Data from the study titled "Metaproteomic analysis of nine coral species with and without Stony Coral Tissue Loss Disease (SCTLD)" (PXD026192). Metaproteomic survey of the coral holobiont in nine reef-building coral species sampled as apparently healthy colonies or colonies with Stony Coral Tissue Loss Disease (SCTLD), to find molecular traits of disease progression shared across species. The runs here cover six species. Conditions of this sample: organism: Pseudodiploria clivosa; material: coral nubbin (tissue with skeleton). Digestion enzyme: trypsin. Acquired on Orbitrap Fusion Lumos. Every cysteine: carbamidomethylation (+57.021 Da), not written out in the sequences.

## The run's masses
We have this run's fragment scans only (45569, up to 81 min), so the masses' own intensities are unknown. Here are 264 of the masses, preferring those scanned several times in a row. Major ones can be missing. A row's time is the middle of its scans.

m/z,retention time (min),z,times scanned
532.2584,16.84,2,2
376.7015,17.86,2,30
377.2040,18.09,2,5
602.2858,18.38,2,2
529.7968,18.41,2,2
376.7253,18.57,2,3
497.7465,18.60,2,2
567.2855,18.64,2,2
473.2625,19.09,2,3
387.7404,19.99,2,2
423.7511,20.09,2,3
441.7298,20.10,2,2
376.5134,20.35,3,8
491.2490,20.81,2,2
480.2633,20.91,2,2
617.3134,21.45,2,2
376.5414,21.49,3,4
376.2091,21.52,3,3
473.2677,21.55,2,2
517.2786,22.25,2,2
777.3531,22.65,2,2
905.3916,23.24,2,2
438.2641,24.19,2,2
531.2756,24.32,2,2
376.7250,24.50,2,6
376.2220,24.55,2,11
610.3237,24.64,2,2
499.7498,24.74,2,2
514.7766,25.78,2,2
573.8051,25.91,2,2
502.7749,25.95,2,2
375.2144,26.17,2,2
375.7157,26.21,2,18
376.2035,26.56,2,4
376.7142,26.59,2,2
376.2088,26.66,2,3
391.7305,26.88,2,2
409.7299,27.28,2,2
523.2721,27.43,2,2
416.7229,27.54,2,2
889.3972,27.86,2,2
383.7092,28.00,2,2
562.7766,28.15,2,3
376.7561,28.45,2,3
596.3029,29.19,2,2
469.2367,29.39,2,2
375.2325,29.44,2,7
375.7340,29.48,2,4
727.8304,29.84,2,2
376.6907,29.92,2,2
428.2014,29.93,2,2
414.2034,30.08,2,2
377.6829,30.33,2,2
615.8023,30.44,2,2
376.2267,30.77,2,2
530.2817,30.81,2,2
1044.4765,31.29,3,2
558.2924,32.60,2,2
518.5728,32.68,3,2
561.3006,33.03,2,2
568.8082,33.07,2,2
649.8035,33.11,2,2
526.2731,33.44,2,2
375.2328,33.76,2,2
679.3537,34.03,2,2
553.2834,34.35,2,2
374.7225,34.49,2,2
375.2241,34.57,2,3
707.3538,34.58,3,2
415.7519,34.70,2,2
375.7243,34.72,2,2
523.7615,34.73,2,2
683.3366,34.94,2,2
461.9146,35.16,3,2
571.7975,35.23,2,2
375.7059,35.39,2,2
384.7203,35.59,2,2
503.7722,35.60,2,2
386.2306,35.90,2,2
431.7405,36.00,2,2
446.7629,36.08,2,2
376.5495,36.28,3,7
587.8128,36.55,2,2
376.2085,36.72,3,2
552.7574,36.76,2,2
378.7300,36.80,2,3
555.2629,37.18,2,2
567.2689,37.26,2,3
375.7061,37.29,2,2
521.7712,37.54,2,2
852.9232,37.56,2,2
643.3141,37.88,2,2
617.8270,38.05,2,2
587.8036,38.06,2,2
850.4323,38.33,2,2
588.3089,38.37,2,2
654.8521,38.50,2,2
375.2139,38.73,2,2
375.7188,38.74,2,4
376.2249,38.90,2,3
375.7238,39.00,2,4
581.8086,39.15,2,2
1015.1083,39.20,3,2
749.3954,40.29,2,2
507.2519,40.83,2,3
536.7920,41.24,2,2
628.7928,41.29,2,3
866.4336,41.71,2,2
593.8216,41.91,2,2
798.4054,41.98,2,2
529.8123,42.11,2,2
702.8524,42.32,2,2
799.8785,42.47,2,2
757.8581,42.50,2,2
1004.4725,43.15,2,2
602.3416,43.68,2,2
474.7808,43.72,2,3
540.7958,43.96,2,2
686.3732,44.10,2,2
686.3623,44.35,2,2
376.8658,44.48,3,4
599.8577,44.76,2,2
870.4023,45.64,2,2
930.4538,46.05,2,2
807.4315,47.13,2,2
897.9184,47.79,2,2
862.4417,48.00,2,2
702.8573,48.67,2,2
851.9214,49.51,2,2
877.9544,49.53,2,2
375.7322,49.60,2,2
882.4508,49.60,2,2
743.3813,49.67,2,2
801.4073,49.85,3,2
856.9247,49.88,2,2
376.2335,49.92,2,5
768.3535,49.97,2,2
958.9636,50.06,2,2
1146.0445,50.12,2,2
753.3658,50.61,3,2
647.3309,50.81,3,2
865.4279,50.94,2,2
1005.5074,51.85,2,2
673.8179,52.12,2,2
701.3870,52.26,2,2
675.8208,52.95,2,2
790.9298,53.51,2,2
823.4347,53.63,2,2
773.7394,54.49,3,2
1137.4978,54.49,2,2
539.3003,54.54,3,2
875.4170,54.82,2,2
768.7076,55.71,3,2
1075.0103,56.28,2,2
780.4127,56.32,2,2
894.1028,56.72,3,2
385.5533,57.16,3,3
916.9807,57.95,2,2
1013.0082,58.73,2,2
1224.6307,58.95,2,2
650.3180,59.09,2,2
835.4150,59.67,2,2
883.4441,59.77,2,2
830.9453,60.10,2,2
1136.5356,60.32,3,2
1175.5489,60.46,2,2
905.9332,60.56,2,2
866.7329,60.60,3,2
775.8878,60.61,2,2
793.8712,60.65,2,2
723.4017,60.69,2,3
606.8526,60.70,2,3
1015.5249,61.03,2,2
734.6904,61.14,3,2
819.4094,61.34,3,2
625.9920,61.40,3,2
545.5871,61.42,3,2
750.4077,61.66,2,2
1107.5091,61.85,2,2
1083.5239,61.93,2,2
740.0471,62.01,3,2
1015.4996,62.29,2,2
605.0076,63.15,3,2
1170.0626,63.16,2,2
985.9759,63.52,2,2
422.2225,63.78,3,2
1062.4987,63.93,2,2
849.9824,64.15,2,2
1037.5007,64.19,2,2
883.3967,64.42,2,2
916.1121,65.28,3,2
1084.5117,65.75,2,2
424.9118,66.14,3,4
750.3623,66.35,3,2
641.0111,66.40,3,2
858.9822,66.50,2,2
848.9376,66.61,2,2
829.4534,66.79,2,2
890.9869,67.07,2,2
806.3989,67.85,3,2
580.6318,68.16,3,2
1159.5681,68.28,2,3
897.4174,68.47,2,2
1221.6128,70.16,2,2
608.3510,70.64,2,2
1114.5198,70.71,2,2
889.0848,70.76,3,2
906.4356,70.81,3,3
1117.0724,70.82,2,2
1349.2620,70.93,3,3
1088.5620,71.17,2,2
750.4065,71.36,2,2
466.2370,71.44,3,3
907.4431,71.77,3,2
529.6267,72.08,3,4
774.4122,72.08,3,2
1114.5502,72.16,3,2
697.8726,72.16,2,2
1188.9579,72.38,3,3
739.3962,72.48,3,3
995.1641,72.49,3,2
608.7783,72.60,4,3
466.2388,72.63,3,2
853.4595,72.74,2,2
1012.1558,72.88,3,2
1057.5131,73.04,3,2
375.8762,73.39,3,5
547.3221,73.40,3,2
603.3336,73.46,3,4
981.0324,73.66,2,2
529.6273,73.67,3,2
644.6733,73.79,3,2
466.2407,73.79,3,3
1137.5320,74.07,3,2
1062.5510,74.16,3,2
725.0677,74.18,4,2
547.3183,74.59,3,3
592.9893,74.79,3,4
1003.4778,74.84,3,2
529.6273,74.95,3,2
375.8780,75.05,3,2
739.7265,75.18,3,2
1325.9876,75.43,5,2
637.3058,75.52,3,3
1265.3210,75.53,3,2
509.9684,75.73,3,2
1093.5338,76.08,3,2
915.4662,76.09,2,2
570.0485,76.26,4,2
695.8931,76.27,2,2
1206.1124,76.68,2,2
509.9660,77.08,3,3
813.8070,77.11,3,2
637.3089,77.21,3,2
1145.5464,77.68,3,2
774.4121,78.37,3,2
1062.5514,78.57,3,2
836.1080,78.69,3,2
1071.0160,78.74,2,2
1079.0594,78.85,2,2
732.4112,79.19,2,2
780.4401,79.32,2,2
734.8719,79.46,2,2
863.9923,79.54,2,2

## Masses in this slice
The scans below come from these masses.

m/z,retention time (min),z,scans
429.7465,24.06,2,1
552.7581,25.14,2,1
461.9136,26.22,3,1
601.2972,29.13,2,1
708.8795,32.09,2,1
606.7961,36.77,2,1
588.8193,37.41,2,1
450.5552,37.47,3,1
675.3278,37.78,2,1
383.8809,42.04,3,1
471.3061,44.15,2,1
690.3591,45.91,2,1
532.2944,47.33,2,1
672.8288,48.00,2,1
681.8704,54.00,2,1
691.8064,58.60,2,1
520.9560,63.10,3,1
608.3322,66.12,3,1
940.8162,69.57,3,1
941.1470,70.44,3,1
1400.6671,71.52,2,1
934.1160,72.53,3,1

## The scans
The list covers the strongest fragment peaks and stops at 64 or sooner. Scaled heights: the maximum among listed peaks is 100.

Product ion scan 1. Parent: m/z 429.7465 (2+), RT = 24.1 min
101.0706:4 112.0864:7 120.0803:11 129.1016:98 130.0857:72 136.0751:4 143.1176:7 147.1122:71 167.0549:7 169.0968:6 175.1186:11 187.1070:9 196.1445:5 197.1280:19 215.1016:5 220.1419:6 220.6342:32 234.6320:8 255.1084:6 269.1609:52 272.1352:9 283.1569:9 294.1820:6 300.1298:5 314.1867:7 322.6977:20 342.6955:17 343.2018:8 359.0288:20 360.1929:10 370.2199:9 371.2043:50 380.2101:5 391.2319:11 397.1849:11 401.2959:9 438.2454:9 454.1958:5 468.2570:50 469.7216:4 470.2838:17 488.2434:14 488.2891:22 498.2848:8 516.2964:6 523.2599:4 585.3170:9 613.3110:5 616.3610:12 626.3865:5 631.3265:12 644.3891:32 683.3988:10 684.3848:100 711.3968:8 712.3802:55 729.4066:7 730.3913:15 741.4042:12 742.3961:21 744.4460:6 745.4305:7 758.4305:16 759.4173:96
Best candidate: VN(deam)RPPFK
Assignment confidence: confident, 99%
Peak labels: immonium R-NH3 112.0864 | immonium F 120.0803 | y1-H2O 129.1016 | y1-NH3 130.0857 | y1 147.1122 | a2 187.1070 | b2 215.1016 | b4^2 234.6320 | internal-N(deam)R 272.1352 | b5^2 283.1569 | y2 294.1820 | y5-NH3^2 314.1867 | y5^2 322.6977 | b3 371.2043 | y6^2 380.2101 | y3 391.2319 | b4 468.2570 | y4 488.2891 | internal-RPPF 498.2848 | y5 644.3891 | a6 684.3848 | b6 712.3802 | y6-NH3 742.3961 | y6 759.4173

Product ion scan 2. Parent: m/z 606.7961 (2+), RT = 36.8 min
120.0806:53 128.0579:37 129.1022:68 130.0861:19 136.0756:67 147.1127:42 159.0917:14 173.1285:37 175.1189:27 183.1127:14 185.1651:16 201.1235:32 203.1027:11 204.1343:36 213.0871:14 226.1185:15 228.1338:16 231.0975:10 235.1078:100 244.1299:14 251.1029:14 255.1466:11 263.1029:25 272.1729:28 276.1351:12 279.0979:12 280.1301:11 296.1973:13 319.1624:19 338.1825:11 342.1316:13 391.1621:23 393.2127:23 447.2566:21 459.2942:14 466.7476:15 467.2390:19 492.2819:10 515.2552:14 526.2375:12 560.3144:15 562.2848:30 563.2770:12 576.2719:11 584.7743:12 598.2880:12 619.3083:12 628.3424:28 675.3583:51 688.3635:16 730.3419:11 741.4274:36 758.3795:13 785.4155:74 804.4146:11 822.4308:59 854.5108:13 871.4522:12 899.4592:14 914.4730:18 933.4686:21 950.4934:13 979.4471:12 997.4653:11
Best candidate: DFQFIDKDGK
Assignment confidence: probable, 90%
Peak labels: immonium F 120.0806 | y1-H2O 129.1022 | y1-NH3 130.0861 | y1 147.1127 | y2 204.1343 | a2 235.1078 | b2 263.1029 | y3 319.1624 | y6^2 338.1825 | b3 391.1621 | y4 447.2566 | y8-H2O^2 466.7476 | y8-NH3^2 467.2390 | y5 562.2848 | precursor-NH3^2 598.2880 | y6 675.3583 | y7-H2O 804.4146 | y7 822.4308 | y8-NH3 933.4686 | y8 950.4934

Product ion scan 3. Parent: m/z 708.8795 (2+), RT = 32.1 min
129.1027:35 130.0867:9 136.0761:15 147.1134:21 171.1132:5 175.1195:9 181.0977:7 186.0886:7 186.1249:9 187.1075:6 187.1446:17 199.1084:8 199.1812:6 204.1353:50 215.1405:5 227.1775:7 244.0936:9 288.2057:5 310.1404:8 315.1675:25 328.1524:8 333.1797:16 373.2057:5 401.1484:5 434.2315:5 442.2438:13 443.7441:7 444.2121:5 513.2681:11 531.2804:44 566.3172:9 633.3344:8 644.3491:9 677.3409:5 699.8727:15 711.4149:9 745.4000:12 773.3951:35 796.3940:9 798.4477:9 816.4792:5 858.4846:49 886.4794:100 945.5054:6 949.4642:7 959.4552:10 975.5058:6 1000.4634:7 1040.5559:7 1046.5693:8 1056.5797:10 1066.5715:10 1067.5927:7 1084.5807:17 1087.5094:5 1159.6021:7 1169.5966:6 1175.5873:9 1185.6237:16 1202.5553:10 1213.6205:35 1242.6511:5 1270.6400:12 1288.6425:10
Best candidate: LGN(deam)RPAYLPTEGK
Assignment confidence: confident, 98%
Peak labels: y1-H2O 129.1027 | y1-NH3 130.0867 | immonium Y 136.0761 | y1 147.1134 | b2 171.1132 | internal-PT-H2O 181.0977 | y2-H2O 186.1249 | y2-NH3 187.1075 | internal-PT 199.1084 | y2 204.1353 | internal-PTE-H2O 310.1404 | y3-H2O 315.1675 | internal-PTE 328.1524 | y3 333.1797 | y4 434.2315 | b4 442.2438 | b8^2 443.7441 | y5-H2O 513.2681 | y5 531.2804 | y10^2 566.3172 | precursor-H2O^2 699.8727 | a7 745.4000 | b7 773.3951 | a8 858.4846 | b8 886.4794 | y9 975.5058 | a10 1056.5797 | b10-H2O 1066.5715 | b10 1084.5807 | a11 1185.6237 | b11 1213.6205 | a12 1242.6511 | b12 1270.6400

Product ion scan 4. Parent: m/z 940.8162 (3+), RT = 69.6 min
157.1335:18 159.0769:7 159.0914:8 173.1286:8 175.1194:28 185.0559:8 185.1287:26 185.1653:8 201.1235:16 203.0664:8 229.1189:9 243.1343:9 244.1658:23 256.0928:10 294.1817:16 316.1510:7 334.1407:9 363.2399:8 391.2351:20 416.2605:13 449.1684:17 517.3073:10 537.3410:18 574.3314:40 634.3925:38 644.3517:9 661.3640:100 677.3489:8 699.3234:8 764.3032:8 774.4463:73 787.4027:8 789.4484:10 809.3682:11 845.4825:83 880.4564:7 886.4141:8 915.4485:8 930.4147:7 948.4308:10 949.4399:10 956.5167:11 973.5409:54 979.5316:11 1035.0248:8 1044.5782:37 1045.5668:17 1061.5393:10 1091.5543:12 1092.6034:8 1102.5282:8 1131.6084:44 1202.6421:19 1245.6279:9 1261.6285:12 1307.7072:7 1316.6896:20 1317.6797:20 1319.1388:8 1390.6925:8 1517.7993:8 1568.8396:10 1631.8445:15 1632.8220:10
Best candidate: LAFGEDSEVIKNSLN(deam)ASAQAISGTGALR
Assignment confidence: probable, 85%
Could also be: LAFGEDSEVIKN(deam)SLNASAQAISGTGALR (unlikely, 5%)
The site of the modification is ambiguous.
Peak labels, taking the likeliest candidate: a2 157.1335 | internal-AS 159.0769 | internal-SL-CO 173.1286 | y1 175.1194 | internal-DS-H2O 185.0559 | b2 185.1287 | internal-SL 201.1235 | internal-DS 203.0664 | internal-EV 229.1189 | internal-SEV 316.1510 | internal-FGE 334.1407 | y4 416.2605 | internal-FGED 449.1684 | y5 517.3073 | y6 574.3314 | y7 661.3640 | y8 774.4463 | y9 845.4825 | y18^2 880.4564 | b18-H2O^2 915.4485 | b9-H2O 930.4147 | b9 948.4308 | b9 13C 949.4399 | y10-NH3 956.5167 | y10 973.5409 | y11 1044.5782 | y12 1131.6084 | y13 1202.6421 | y14 1317.6797 | b13 1390.6925 | y16 1517.7993 | y17 1631.8445

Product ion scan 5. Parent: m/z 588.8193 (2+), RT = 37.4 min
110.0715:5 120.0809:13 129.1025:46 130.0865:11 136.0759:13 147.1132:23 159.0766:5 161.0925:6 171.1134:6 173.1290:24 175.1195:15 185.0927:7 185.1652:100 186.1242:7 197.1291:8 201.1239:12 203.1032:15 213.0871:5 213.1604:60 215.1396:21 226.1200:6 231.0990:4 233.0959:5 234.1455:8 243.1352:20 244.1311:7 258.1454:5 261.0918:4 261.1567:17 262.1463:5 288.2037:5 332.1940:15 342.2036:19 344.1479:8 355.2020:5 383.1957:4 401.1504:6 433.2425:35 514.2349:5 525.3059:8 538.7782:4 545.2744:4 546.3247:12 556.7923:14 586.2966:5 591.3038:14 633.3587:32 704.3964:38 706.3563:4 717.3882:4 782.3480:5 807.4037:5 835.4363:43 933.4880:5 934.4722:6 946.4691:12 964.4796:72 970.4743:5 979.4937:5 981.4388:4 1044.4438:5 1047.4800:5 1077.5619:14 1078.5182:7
Best candidate: VLEMASITANK
Assignment confidence: confident, 99%
Peak labels: y1-H2O 129.1025 | y1-NH3 130.0865 | y1 147.1132 | internal-AS 159.0766 | internal-SI-CO 173.1290 | a2 185.1652 | internal-IT-H2O 197.1291 | internal-SI 201.1239 | b2 213.1604 | internal-IT 215.1396 | internal-EM-CO 233.0959 | internal-LE 243.1352 | y2-NH3 244.1311 | internal-EM 261.0918 | y2 261.1567 | y3 332.1940 | b3 342.2036 | y4 433.2425 | y5 546.3247 | y6 633.3587 | y7 704.3964 | y8 835.4363 | y9-H2O 946.4691 | y9 964.4796 | y10 1077.5619

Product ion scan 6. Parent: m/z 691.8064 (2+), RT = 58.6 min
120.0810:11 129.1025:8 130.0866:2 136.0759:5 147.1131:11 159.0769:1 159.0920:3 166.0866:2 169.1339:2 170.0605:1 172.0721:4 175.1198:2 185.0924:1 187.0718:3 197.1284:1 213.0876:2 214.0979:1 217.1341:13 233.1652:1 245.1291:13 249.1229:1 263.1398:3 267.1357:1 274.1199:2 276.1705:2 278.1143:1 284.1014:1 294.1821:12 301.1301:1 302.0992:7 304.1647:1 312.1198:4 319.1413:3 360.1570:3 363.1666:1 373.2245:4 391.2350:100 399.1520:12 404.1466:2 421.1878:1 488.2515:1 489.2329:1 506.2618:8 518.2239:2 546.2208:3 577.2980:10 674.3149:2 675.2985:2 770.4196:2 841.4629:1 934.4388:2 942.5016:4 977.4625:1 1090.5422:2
Best candidate: none found

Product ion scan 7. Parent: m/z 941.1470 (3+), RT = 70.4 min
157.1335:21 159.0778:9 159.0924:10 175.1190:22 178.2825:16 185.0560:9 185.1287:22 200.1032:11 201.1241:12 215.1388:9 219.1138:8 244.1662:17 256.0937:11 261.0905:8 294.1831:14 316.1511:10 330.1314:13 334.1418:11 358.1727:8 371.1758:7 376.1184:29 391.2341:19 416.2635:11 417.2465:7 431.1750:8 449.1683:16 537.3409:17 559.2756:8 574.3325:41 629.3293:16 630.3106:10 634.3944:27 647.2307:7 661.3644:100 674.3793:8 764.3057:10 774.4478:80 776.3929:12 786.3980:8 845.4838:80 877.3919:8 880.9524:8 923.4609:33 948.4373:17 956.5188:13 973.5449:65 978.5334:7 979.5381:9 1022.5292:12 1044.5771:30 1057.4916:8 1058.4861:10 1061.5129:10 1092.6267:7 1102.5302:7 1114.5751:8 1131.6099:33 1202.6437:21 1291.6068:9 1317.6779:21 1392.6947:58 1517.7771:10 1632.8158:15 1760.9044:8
Relative to scan 4, the neutral mass is about 0.99 Da heavier. Shared peaks include scan 4's y8, y9, y10, y11, y12, y13, y14 and y16. Shifted by that mass, divided by the ion's charge: that scan's y17 to 1632.8158, y18^2 to 880.9524.
Best candidate: LAFGEDSEVIKN(deam)SLN(deam)ASAQAISGTGALR
Assignment confidence: probable, 95%
Peak labels: a2 157.1335 | internal-AS 159.0778 | y1 175.1190 | b2 185.1287 | internal-AQ 200.1032 | internal-SL 201.1241 | internal-AF 219.1138 | internal-SEV 316.1511 | internal-FGE 334.1418 | internal-ASAQ 358.1727 | y4 416.2635 | internal-DSEV 431.1750 | internal-FGED 449.1683 | y6 574.3325 | y7 661.3644 | y8 774.4478 | y9 845.4838 | y18^2 880.9524 | b9 948.4373 | y10-NH3 956.5188 | y10 973.5449 | y20-NH3^2 978.5334 | y11 1044.5771 | b10 1061.5129 | y12-NH3 1114.5751 | y12 1131.6099 | y13 1202.6437 | y14 1317.6779 | y16 1517.7771 | y17 1632.8158 | y18 1760.9044

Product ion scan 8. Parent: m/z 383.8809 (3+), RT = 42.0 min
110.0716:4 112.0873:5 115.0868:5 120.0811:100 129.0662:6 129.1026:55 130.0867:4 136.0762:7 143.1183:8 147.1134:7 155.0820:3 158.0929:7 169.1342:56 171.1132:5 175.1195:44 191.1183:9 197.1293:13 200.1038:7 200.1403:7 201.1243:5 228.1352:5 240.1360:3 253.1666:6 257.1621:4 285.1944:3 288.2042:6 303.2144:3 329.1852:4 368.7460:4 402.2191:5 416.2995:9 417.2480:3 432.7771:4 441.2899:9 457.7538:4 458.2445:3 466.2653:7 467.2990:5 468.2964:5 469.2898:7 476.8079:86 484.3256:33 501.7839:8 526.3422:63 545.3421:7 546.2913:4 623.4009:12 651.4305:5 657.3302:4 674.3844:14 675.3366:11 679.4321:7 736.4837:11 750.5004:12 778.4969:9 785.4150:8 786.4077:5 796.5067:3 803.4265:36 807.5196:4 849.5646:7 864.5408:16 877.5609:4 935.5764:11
Best candidate: FAKEEELRK
Assignment confidence: confident, 99%
Peak labels: immonium R-NH3 112.0873 | immonium F 120.0811 | y1-H2O 129.1026 | y1-NH3 130.0867 | y1 147.1134 | a2 191.1183 | y3-NH3^2 200.1403 | y2 303.2144 | y5-NH3^2 329.1852 | y6^2 402.2191 | y3 416.2995 | y7-NH3^2 457.7538 | b4-H2O 458.2445 | y7^2 466.2653 | y8^2 501.7839 | y4 545.3421 | y5 674.3844 | y6-H2O 785.4150 | y6-NH3 786.4077 | y6 803.4265

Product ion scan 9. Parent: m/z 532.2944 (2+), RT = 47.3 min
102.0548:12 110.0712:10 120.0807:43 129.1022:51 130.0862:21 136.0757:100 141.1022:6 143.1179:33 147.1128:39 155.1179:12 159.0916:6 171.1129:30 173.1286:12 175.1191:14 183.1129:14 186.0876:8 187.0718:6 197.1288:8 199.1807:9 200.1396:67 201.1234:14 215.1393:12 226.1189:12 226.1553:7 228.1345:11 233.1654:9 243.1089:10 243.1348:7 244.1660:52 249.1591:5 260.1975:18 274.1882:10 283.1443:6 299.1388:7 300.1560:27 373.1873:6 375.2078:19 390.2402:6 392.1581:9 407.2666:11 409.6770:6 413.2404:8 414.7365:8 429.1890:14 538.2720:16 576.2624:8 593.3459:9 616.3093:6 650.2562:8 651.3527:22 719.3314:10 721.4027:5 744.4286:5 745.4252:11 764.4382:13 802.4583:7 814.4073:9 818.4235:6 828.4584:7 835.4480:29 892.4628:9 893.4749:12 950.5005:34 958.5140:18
Best candidate: LGEILYMPK
Assignment confidence: probable, 90%
Peak labels: immonium E 102.0548 | y1-H2O 129.1022 | y1-NH3 130.0862 | immonium Y 136.0757 | a2 143.1179 | y1 147.1128 | b2 171.1129 | internal-GE 187.0718 | internal-EI-CO 215.1393 | y2-H2O 226.1553 | internal-EI 243.1348 | y2 244.1660 | b3 300.1560 | y3 375.2078 | internal-ILY 390.2402 | b4 413.2404 | y4 538.2720 | y5 651.3527 | y6 764.4382 | y7 893.4749 | y8 950.5005

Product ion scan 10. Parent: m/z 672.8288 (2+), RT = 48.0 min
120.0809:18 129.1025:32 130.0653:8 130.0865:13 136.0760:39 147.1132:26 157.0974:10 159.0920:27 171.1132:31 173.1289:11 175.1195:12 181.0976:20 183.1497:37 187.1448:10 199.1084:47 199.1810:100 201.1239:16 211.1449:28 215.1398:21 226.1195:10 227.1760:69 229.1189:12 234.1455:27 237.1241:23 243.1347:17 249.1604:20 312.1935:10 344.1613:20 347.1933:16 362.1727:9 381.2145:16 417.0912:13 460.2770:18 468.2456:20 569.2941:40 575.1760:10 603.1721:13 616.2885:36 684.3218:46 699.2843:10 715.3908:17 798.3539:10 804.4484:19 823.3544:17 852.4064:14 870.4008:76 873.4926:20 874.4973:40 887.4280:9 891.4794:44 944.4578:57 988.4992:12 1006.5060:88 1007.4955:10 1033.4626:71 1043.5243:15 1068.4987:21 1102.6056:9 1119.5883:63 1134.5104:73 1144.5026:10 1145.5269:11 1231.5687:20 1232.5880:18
Best candidate: LPTYWDTSFSK
Assignment confidence: confident, 99%
Peak labels: immonium F 120.0809 | y1-H2O 129.1025 | y1-NH3 130.0865 | immonium Y 136.0760 | y1 147.1132 | immonium W 159.0920 | a2 183.1497 | b2 211.1449 | y2 234.1455 | b3 312.1935 | internal-PTY-H2O 344.1613 | internal-PTY 362.1727 | y3 381.2145 | y4 468.2456 | y5 569.2941 | y10^2 616.2885 | y6 684.3218 | y7 870.4008 | y8 1033.4626 | y9 1134.5104 | y10 1231.5687

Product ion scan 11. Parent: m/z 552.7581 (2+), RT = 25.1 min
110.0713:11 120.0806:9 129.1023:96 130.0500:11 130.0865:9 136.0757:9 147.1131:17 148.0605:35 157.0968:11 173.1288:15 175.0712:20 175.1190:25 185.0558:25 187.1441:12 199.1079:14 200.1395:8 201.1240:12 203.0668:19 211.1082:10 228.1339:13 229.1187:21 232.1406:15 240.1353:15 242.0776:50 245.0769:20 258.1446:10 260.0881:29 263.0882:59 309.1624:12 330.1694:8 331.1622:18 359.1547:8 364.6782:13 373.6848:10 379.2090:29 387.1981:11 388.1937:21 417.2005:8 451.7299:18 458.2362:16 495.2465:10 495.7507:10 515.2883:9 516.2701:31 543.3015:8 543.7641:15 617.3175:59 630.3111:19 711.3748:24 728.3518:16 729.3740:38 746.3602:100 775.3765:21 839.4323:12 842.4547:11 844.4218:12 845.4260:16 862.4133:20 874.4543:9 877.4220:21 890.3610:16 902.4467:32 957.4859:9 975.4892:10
Best candidate: DSGVETHFGR
Assignment confidence: confident, 99%
Peak labels: immonium H 110.0713 | immonium F 120.0806 | internal-GV-CO 129.1023 | internal-GV 157.0968 | a2 175.0712 | y1 175.1190 | b2-H2O 185.0558 | internal-VE-CO 201.1240 | b2 203.0668 | internal-VE-H2O 211.1082 | internal-VE 229.1187 | y2 232.1406 | b3-H2O 242.0776 | b3 260.0881 | y5^2 309.1624 | internal-VET 330.1694 | a4 331.1622 | b4 359.1547 | y6-H2O^2 364.6782 | y6^2 373.6848 | y3 379.2090 | y8^2 451.7299 | y9^2 495.2465 | y9^2 13C 495.7507 | y4 516.2701 | y5 617.3175 | y6-H2O 728.3518 | y6 746.3602 | y7 845.4260 | y8 902.4467

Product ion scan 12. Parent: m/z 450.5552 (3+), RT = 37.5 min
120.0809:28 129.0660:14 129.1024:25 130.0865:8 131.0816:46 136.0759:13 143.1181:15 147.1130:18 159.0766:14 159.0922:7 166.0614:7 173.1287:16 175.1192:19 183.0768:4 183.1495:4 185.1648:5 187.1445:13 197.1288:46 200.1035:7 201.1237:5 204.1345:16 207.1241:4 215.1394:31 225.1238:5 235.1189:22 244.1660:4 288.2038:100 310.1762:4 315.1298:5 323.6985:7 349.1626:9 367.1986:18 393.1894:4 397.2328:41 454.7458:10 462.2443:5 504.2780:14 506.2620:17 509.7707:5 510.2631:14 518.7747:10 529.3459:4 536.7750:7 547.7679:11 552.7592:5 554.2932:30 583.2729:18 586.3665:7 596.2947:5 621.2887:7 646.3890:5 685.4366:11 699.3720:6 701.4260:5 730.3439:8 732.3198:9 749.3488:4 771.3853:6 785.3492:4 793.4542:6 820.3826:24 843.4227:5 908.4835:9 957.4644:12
Best candidate: SAPHNLFSEYGK
Assignment confidence: confident, 99%
Peak labels: immonium F 120.0809 | y1-H2O 129.1024 | y1-NH3 130.0865 | a2 131.0816 | immonium Y 136.0759 | y1 147.1130 | b2 159.0766 | y2 204.1345 | internal-PHN 349.1626 | y3 367.1986 | b4 393.1894 | internal-PHNL 462.2443 | y9^2 547.7679 | y5 583.2729 | y10^2 596.2947 | y6 730.3439 | y7 843.4227 | y8 957.4644

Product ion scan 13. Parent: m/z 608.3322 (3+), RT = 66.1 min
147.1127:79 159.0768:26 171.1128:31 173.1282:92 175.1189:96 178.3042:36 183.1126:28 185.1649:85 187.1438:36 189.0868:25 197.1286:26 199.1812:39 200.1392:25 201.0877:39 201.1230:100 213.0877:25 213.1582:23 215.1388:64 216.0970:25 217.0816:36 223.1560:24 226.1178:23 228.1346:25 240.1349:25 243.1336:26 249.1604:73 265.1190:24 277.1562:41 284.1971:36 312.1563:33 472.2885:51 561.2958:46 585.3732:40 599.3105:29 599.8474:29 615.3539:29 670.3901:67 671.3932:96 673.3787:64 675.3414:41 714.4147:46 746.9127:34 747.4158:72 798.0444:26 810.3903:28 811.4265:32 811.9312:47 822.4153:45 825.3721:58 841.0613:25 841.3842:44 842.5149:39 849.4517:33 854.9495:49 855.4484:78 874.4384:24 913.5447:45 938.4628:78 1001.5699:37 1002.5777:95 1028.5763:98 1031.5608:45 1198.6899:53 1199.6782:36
Best candidate: ISEFFGIDAKEIPTVR selected as M+1
Assignment confidence: confident, 99%
Peak labels: a2 173.1282 | y1 175.1189 | b2-H2O 183.1126 | b2 201.1230 | y4-NH3^2 228.1346 | b3-H2O 312.1563 | y4 472.2885 | y5 585.3732 | y11^2 599.8474 | y12^2 673.3787 | y6 714.4147 | y13^2 746.9127 | y13^2 13C 747.4158 | y14^2 811.4265 | y14^2 13C 811.9312 | y7 842.5149 | y15^2 854.9495 | y15^2 13C 855.4484 | y8 913.5447 | y9 1028.5763 | y11 1198.6899

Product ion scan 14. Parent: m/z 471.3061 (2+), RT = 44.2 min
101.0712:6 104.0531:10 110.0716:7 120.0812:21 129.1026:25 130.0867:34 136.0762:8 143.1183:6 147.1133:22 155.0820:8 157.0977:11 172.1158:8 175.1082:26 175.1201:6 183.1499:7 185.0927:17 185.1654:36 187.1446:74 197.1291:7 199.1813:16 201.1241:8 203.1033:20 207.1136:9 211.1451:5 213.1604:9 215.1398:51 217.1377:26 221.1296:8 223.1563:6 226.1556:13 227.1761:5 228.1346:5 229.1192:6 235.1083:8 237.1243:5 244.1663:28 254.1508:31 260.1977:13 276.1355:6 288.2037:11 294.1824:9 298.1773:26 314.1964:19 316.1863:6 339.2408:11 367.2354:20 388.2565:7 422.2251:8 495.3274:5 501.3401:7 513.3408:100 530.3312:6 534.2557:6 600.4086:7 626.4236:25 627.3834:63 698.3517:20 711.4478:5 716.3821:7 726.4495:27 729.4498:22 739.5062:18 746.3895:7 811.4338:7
Best candidate: TTLLPGVLK
Assignment confidence: confident, 99%
Peak labels: y1-H2O 129.1026 | y1-NH3 130.0867 | y1 147.1133 | a2 175.1082 | b2-H2O 185.0927 | b2 203.1033 | internal-PGV 254.1508 | y2 260.1977 | b3-H2O 298.1773 | b3 316.1863 | internal-LPGV 367.2354 | y5 513.3408 | y6 626.4236 | y7 739.5062

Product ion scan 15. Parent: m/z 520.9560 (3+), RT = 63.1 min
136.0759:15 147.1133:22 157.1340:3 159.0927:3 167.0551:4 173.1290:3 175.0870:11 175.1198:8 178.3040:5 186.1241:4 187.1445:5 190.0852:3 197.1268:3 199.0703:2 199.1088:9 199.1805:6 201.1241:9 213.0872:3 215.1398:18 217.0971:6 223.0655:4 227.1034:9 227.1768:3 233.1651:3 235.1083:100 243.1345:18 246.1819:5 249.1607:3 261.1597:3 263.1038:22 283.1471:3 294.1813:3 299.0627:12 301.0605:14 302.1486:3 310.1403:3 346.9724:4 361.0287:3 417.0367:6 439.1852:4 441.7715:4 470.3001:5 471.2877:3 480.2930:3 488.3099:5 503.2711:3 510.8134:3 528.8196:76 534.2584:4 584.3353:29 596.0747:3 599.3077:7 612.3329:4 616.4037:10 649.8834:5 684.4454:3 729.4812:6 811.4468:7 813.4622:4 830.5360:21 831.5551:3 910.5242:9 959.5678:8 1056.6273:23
Best candidate: unidentified

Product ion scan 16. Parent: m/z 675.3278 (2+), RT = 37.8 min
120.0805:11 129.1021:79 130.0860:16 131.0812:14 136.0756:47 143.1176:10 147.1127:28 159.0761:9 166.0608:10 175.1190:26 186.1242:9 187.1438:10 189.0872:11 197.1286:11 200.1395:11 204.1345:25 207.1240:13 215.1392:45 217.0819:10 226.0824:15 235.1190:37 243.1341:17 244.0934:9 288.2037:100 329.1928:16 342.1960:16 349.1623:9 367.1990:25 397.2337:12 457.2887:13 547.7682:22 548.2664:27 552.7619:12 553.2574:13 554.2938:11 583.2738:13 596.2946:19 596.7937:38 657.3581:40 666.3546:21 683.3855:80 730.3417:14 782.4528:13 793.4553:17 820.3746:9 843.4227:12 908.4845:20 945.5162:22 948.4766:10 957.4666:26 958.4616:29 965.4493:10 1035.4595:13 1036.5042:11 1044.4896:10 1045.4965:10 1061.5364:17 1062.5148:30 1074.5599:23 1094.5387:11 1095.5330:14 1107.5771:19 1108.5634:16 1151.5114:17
The same neutral mass as scan 12, at another charge and at about the same time. Recurring here: scan 12's y2, y3, y5, y6, y7, y8, y9^2 and y10^2.
Best candidate: SAPHNLFSEYGK
Assignment confidence: confident, 99%
Peak labels: immonium F 120.0805 | y1-H2O 129.1021 | y1-NH3 130.0860 | a2 131.0812 | immonium Y 136.0756 | y1 147.1127 | b2 159.0761 | y2-H2O 186.1242 | y2 204.1345 | internal-PHN 349.1623 | y3 367.1990 | y9^2 547.7682 | y9^2 13C 548.2664 | y5 583.2738 | y10^2 596.2946 | y6 730.3417 | y7 843.4227 | y8 957.4666 | y8 13C 958.4616 | b9-H2O 965.4493 | y9 1094.5387 | y9 13C 1095.5330

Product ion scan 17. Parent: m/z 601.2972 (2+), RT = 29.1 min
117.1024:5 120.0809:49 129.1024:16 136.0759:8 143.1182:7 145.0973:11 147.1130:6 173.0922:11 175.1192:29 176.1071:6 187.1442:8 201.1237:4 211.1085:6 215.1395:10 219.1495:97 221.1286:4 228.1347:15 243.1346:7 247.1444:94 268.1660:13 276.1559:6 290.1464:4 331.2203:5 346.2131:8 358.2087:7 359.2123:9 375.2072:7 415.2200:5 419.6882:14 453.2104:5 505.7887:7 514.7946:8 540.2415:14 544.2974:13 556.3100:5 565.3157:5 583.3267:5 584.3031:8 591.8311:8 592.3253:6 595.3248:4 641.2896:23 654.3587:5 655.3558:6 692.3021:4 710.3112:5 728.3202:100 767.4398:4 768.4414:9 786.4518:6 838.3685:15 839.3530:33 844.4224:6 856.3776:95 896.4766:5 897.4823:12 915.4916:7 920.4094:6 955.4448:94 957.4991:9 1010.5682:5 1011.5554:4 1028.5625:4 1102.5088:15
Best candidate: VFVQSTSYN(deam)R
Assignment confidence: confident, 99%
Peak labels: immonium F 120.0809 | immonium Y 136.0759 | y1 175.1192 | a2 219.1495 | internal-VQ 228.1347 | b2 247.1444 | y2 290.1464 | b3 346.2131 | y7-H2O^2 419.6882 | y3 453.2104 | y4 540.2415 | y5 641.2896 | y6-H2O 710.3112 | y6 728.3202 | y7-H2O 838.3685 | y7-NH3 839.3530 | y7 856.3776 | y8 955.4448 | y9 1102.5088

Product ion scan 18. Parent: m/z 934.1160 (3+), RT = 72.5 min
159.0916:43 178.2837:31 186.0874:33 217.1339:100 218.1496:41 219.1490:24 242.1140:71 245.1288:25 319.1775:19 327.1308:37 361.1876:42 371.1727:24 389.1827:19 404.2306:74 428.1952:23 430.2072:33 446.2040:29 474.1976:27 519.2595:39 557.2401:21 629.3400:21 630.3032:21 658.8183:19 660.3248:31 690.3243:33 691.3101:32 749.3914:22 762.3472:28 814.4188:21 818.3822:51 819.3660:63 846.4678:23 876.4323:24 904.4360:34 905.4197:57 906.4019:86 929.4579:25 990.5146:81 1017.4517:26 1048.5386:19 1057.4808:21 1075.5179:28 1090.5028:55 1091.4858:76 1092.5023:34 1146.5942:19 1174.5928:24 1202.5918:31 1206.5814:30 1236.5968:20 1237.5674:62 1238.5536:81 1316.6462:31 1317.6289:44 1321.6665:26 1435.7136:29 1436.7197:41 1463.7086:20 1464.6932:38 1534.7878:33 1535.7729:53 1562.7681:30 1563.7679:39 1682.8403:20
Best candidate: SGPFGQIFRPDNFVFGQSGAGN(deam)N(deam)WAK
Assignment confidence: possible, 40%
Could also be: SGPFGQLFRPDNFVFGQSGAGN(deam)N(deam)WAK (possible, 40%); SGPFGQIFRPDN(deam)FVFGQSGAGNN(deam)WAK (unlikely, 10%)
Peak labels, taking the likeliest candidate: immonium W 159.0916 | internal-GQ 186.0874 | internal-PF-CO 217.1339 | y2 218.1496 | b3 242.1140 | internal-PF 245.1288 | internal-PDN 327.1308 | a4 361.1876 | b4-H2O 371.1727 | b4 389.1827 | y3 404.2306 | b5-H2O 428.1952 | internal-PFGQ 430.2072 | b5 446.2040 | internal-PDNF 474.1976 | y4 519.2595 | b6-NH3 557.2401 | b12^2 658.8183 | y6 691.3101 | y7 762.3472 | y8 819.3660 | y9 906.4019 | b9 990.5146 | y19^2 1057.4808 | b21-NH3^2 1075.5179 | y11 1091.4858 | b11 1202.5918 | y22^2 1206.5814 | y12 1238.5536 | b12 1316.6462 | a13 1435.7136 | a13 13C 1436.7197 | b13 1463.7086 | a14 1534.7878 | b14 1562.7681 | b14 13C 1563.7679

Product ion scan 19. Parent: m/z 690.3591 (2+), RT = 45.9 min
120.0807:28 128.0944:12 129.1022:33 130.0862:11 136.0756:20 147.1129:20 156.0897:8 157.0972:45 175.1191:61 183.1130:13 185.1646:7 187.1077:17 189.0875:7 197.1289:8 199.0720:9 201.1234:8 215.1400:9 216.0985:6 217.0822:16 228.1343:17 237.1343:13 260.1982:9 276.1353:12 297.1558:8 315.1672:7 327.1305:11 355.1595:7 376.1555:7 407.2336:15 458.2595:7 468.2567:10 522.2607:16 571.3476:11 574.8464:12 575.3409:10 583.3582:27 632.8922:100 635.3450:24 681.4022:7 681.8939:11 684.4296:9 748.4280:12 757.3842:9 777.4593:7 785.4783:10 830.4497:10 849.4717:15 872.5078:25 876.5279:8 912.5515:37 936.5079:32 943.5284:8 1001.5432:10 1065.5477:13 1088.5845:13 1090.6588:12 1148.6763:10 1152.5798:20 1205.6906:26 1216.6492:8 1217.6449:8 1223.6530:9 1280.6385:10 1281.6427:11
Best candidate: VGASESTLLN(deam)M(ox)LK
Assignment confidence: confident, 99%
Peak labels: a2 129.1022 | y1-NH3 130.0862 | y1 147.1129 | b2 157.0972 | internal-GAS 216.0985 | b3 228.1343 | y2 260.1982 | b4-H2O 297.1558 | b4 315.1672 | internal-LN(deam)M(ox) 376.1555 | y3 407.2336 | y4-CH4SO 458.2595 | y4 522.2607 | y5-CH4SO 571.3476 | y5 635.3450 | y6-CH4SO 684.4296 | y6 748.4280 | y7-CH4SO 785.4783 | y7 849.4717 | y8-CH4SO 872.5078 | y8 936.5079 | y9 1065.5477 | y10-CH4SO 1088.5845 | y10 1152.5798 | y12-CH4SO 1216.6492 | y12-CH4SO 13C 1217.6449 | y12 1280.6385 | y12 13C 1281.6427

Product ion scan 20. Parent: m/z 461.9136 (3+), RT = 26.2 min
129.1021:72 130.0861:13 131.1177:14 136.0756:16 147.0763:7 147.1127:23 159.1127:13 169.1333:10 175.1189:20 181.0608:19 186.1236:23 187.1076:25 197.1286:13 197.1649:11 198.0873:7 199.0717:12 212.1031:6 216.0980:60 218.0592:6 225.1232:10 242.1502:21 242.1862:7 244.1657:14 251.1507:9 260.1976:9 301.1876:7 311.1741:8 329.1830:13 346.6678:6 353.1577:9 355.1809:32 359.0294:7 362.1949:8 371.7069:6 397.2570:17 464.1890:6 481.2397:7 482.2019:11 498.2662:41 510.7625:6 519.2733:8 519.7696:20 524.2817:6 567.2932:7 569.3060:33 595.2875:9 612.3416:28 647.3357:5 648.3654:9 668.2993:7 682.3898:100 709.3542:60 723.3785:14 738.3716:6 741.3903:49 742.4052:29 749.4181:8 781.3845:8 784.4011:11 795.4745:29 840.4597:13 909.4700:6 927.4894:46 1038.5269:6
Best candidate: SQLQSVESQHIK
Assignment confidence: confident, 99%
Peak labels: y1-H2O 129.1021 | y1-NH3 130.0861 | y1 147.1127 | b2-H2O 198.0873 | b2-NH3 199.0717 | b2 216.0980 | y2-H2O 242.1862 | y2 260.1976 | a3 301.1876 | b3-H2O 311.1741 | b3 329.1830 | internal-SQH 353.1577 | y6-H2O^2 362.1949 | y3 397.2570 | internal-ESQH 482.2019 | y9-H2O^2 519.2733 | y9-NH3^2 519.7696 | y5 612.3416 | y6-H2O 723.3785 | y6 741.3903 | y7 840.4597 | y8 927.4894 | y9-NH3 1038.5269

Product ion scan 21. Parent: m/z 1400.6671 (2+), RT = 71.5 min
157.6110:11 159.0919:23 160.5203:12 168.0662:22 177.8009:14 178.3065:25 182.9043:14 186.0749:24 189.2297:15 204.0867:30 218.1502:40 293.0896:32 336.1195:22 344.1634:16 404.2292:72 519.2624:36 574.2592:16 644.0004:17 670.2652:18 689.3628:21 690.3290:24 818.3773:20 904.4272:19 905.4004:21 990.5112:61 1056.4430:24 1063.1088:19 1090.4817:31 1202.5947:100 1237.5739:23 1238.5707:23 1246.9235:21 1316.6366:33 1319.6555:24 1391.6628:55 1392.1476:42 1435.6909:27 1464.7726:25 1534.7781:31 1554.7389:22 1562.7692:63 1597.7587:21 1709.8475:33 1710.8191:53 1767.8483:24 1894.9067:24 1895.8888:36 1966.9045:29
Best candidate: SGPFGQIFRPDNFVFGQSGAGNN(deam)WAK selected as M+1
Assignment confidence: probable, 90%
Peak labels: immonium W 159.0919 | y2 218.1502 | y3 404.2292 | y4 519.2624 | b6 574.2592 | y6 690.3290 | y8 818.3773 | y9 905.4004 | b9 990.5112 | y11 1090.4817 | b11 1202.5947 | y12 1237.5739 | y12 13C 1238.5707 | b12 1316.6366 | precursor-NH3^2 1391.6628 | a14 1534.7781 | b14 1562.7692 | y15 1597.7587 | b15 1709.8475 | b17 1894.9067

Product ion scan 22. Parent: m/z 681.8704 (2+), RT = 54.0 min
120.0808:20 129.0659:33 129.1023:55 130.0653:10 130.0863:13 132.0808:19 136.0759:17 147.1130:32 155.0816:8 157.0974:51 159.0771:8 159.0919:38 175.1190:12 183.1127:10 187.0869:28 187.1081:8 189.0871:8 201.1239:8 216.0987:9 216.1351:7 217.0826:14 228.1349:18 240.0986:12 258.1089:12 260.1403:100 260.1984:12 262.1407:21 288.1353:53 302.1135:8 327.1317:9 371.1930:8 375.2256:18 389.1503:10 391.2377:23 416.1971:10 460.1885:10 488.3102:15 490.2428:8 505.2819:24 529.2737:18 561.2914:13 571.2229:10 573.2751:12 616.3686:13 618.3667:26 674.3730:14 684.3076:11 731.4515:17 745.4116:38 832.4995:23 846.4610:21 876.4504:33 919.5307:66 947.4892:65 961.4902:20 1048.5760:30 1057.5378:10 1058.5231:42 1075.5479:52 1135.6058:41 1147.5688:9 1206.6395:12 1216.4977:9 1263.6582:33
Compared with scan 19, the neutral mass is about 16.98 Da lighter. The peaks in common include scan 19's b2, b3, y1 and y2. Shifted by that mass: that scan's y4 to 505.2819, y5 to 618.3667, y6 to 731.4515, y7 to 832.4995, y8 to 919.5307.
Best candidate: VGASESTLLNMLK
Assignment confidence: confident, 99%
Peak labels: a2 129.1023 | y1-NH3 130.0863 | y1 147.1130 | b2 157.0974 | internal-GAS 216.0987 | b3 228.1349 | y2 260.1984 | y3 391.2377 | y4 505.2819 | y5 618.3667 | y6 731.4515 | y7 832.4995 | y8 919.5307 | y9 1048.5760 | y10 1135.6058 | y11 1206.6395 | y12 1263.6582

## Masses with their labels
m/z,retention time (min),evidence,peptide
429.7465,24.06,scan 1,VN(deam)RPPFK
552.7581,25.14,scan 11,DSGVETHFGR
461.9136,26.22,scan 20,SQLQSVESQHIK
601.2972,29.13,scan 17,VFVQSTSYN(deam)R
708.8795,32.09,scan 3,LGN(deam)RPAYLPTEGK
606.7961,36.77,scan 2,DFQFIDKDGK
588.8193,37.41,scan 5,VLEMASITANK
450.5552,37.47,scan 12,SAPHNLFSEYGK
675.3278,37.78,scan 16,SAPHNLFSEYGK
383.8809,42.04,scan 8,FAKEEELRK
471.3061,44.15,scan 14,TTLLPGVLK
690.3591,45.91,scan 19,VGASESTLLN(deam)M(ox)LK
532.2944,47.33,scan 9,LGEILYMPK
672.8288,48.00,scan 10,LPTYWDTSFSK
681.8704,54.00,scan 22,VGASESTLLNMLK
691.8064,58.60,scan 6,no label
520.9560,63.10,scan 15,no label
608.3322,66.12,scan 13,ISEFFGIDAKEIPTVR selected as M+1
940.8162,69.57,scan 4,LAFGEDSEVIKNSLN(deam)ASAQAISGTGALR (site uncertain)
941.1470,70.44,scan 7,LAFGEDSEVIKN(deam)SLN(deam)ASAQAISGTGALR
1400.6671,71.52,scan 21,SGPFGQIFRPDNFVFGQSGAGNN(deam)WAK selected as M+1
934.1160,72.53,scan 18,SGPFGQIFRPDNFVFGQSGAGN(deam)N(deam)WAK (site uncertain)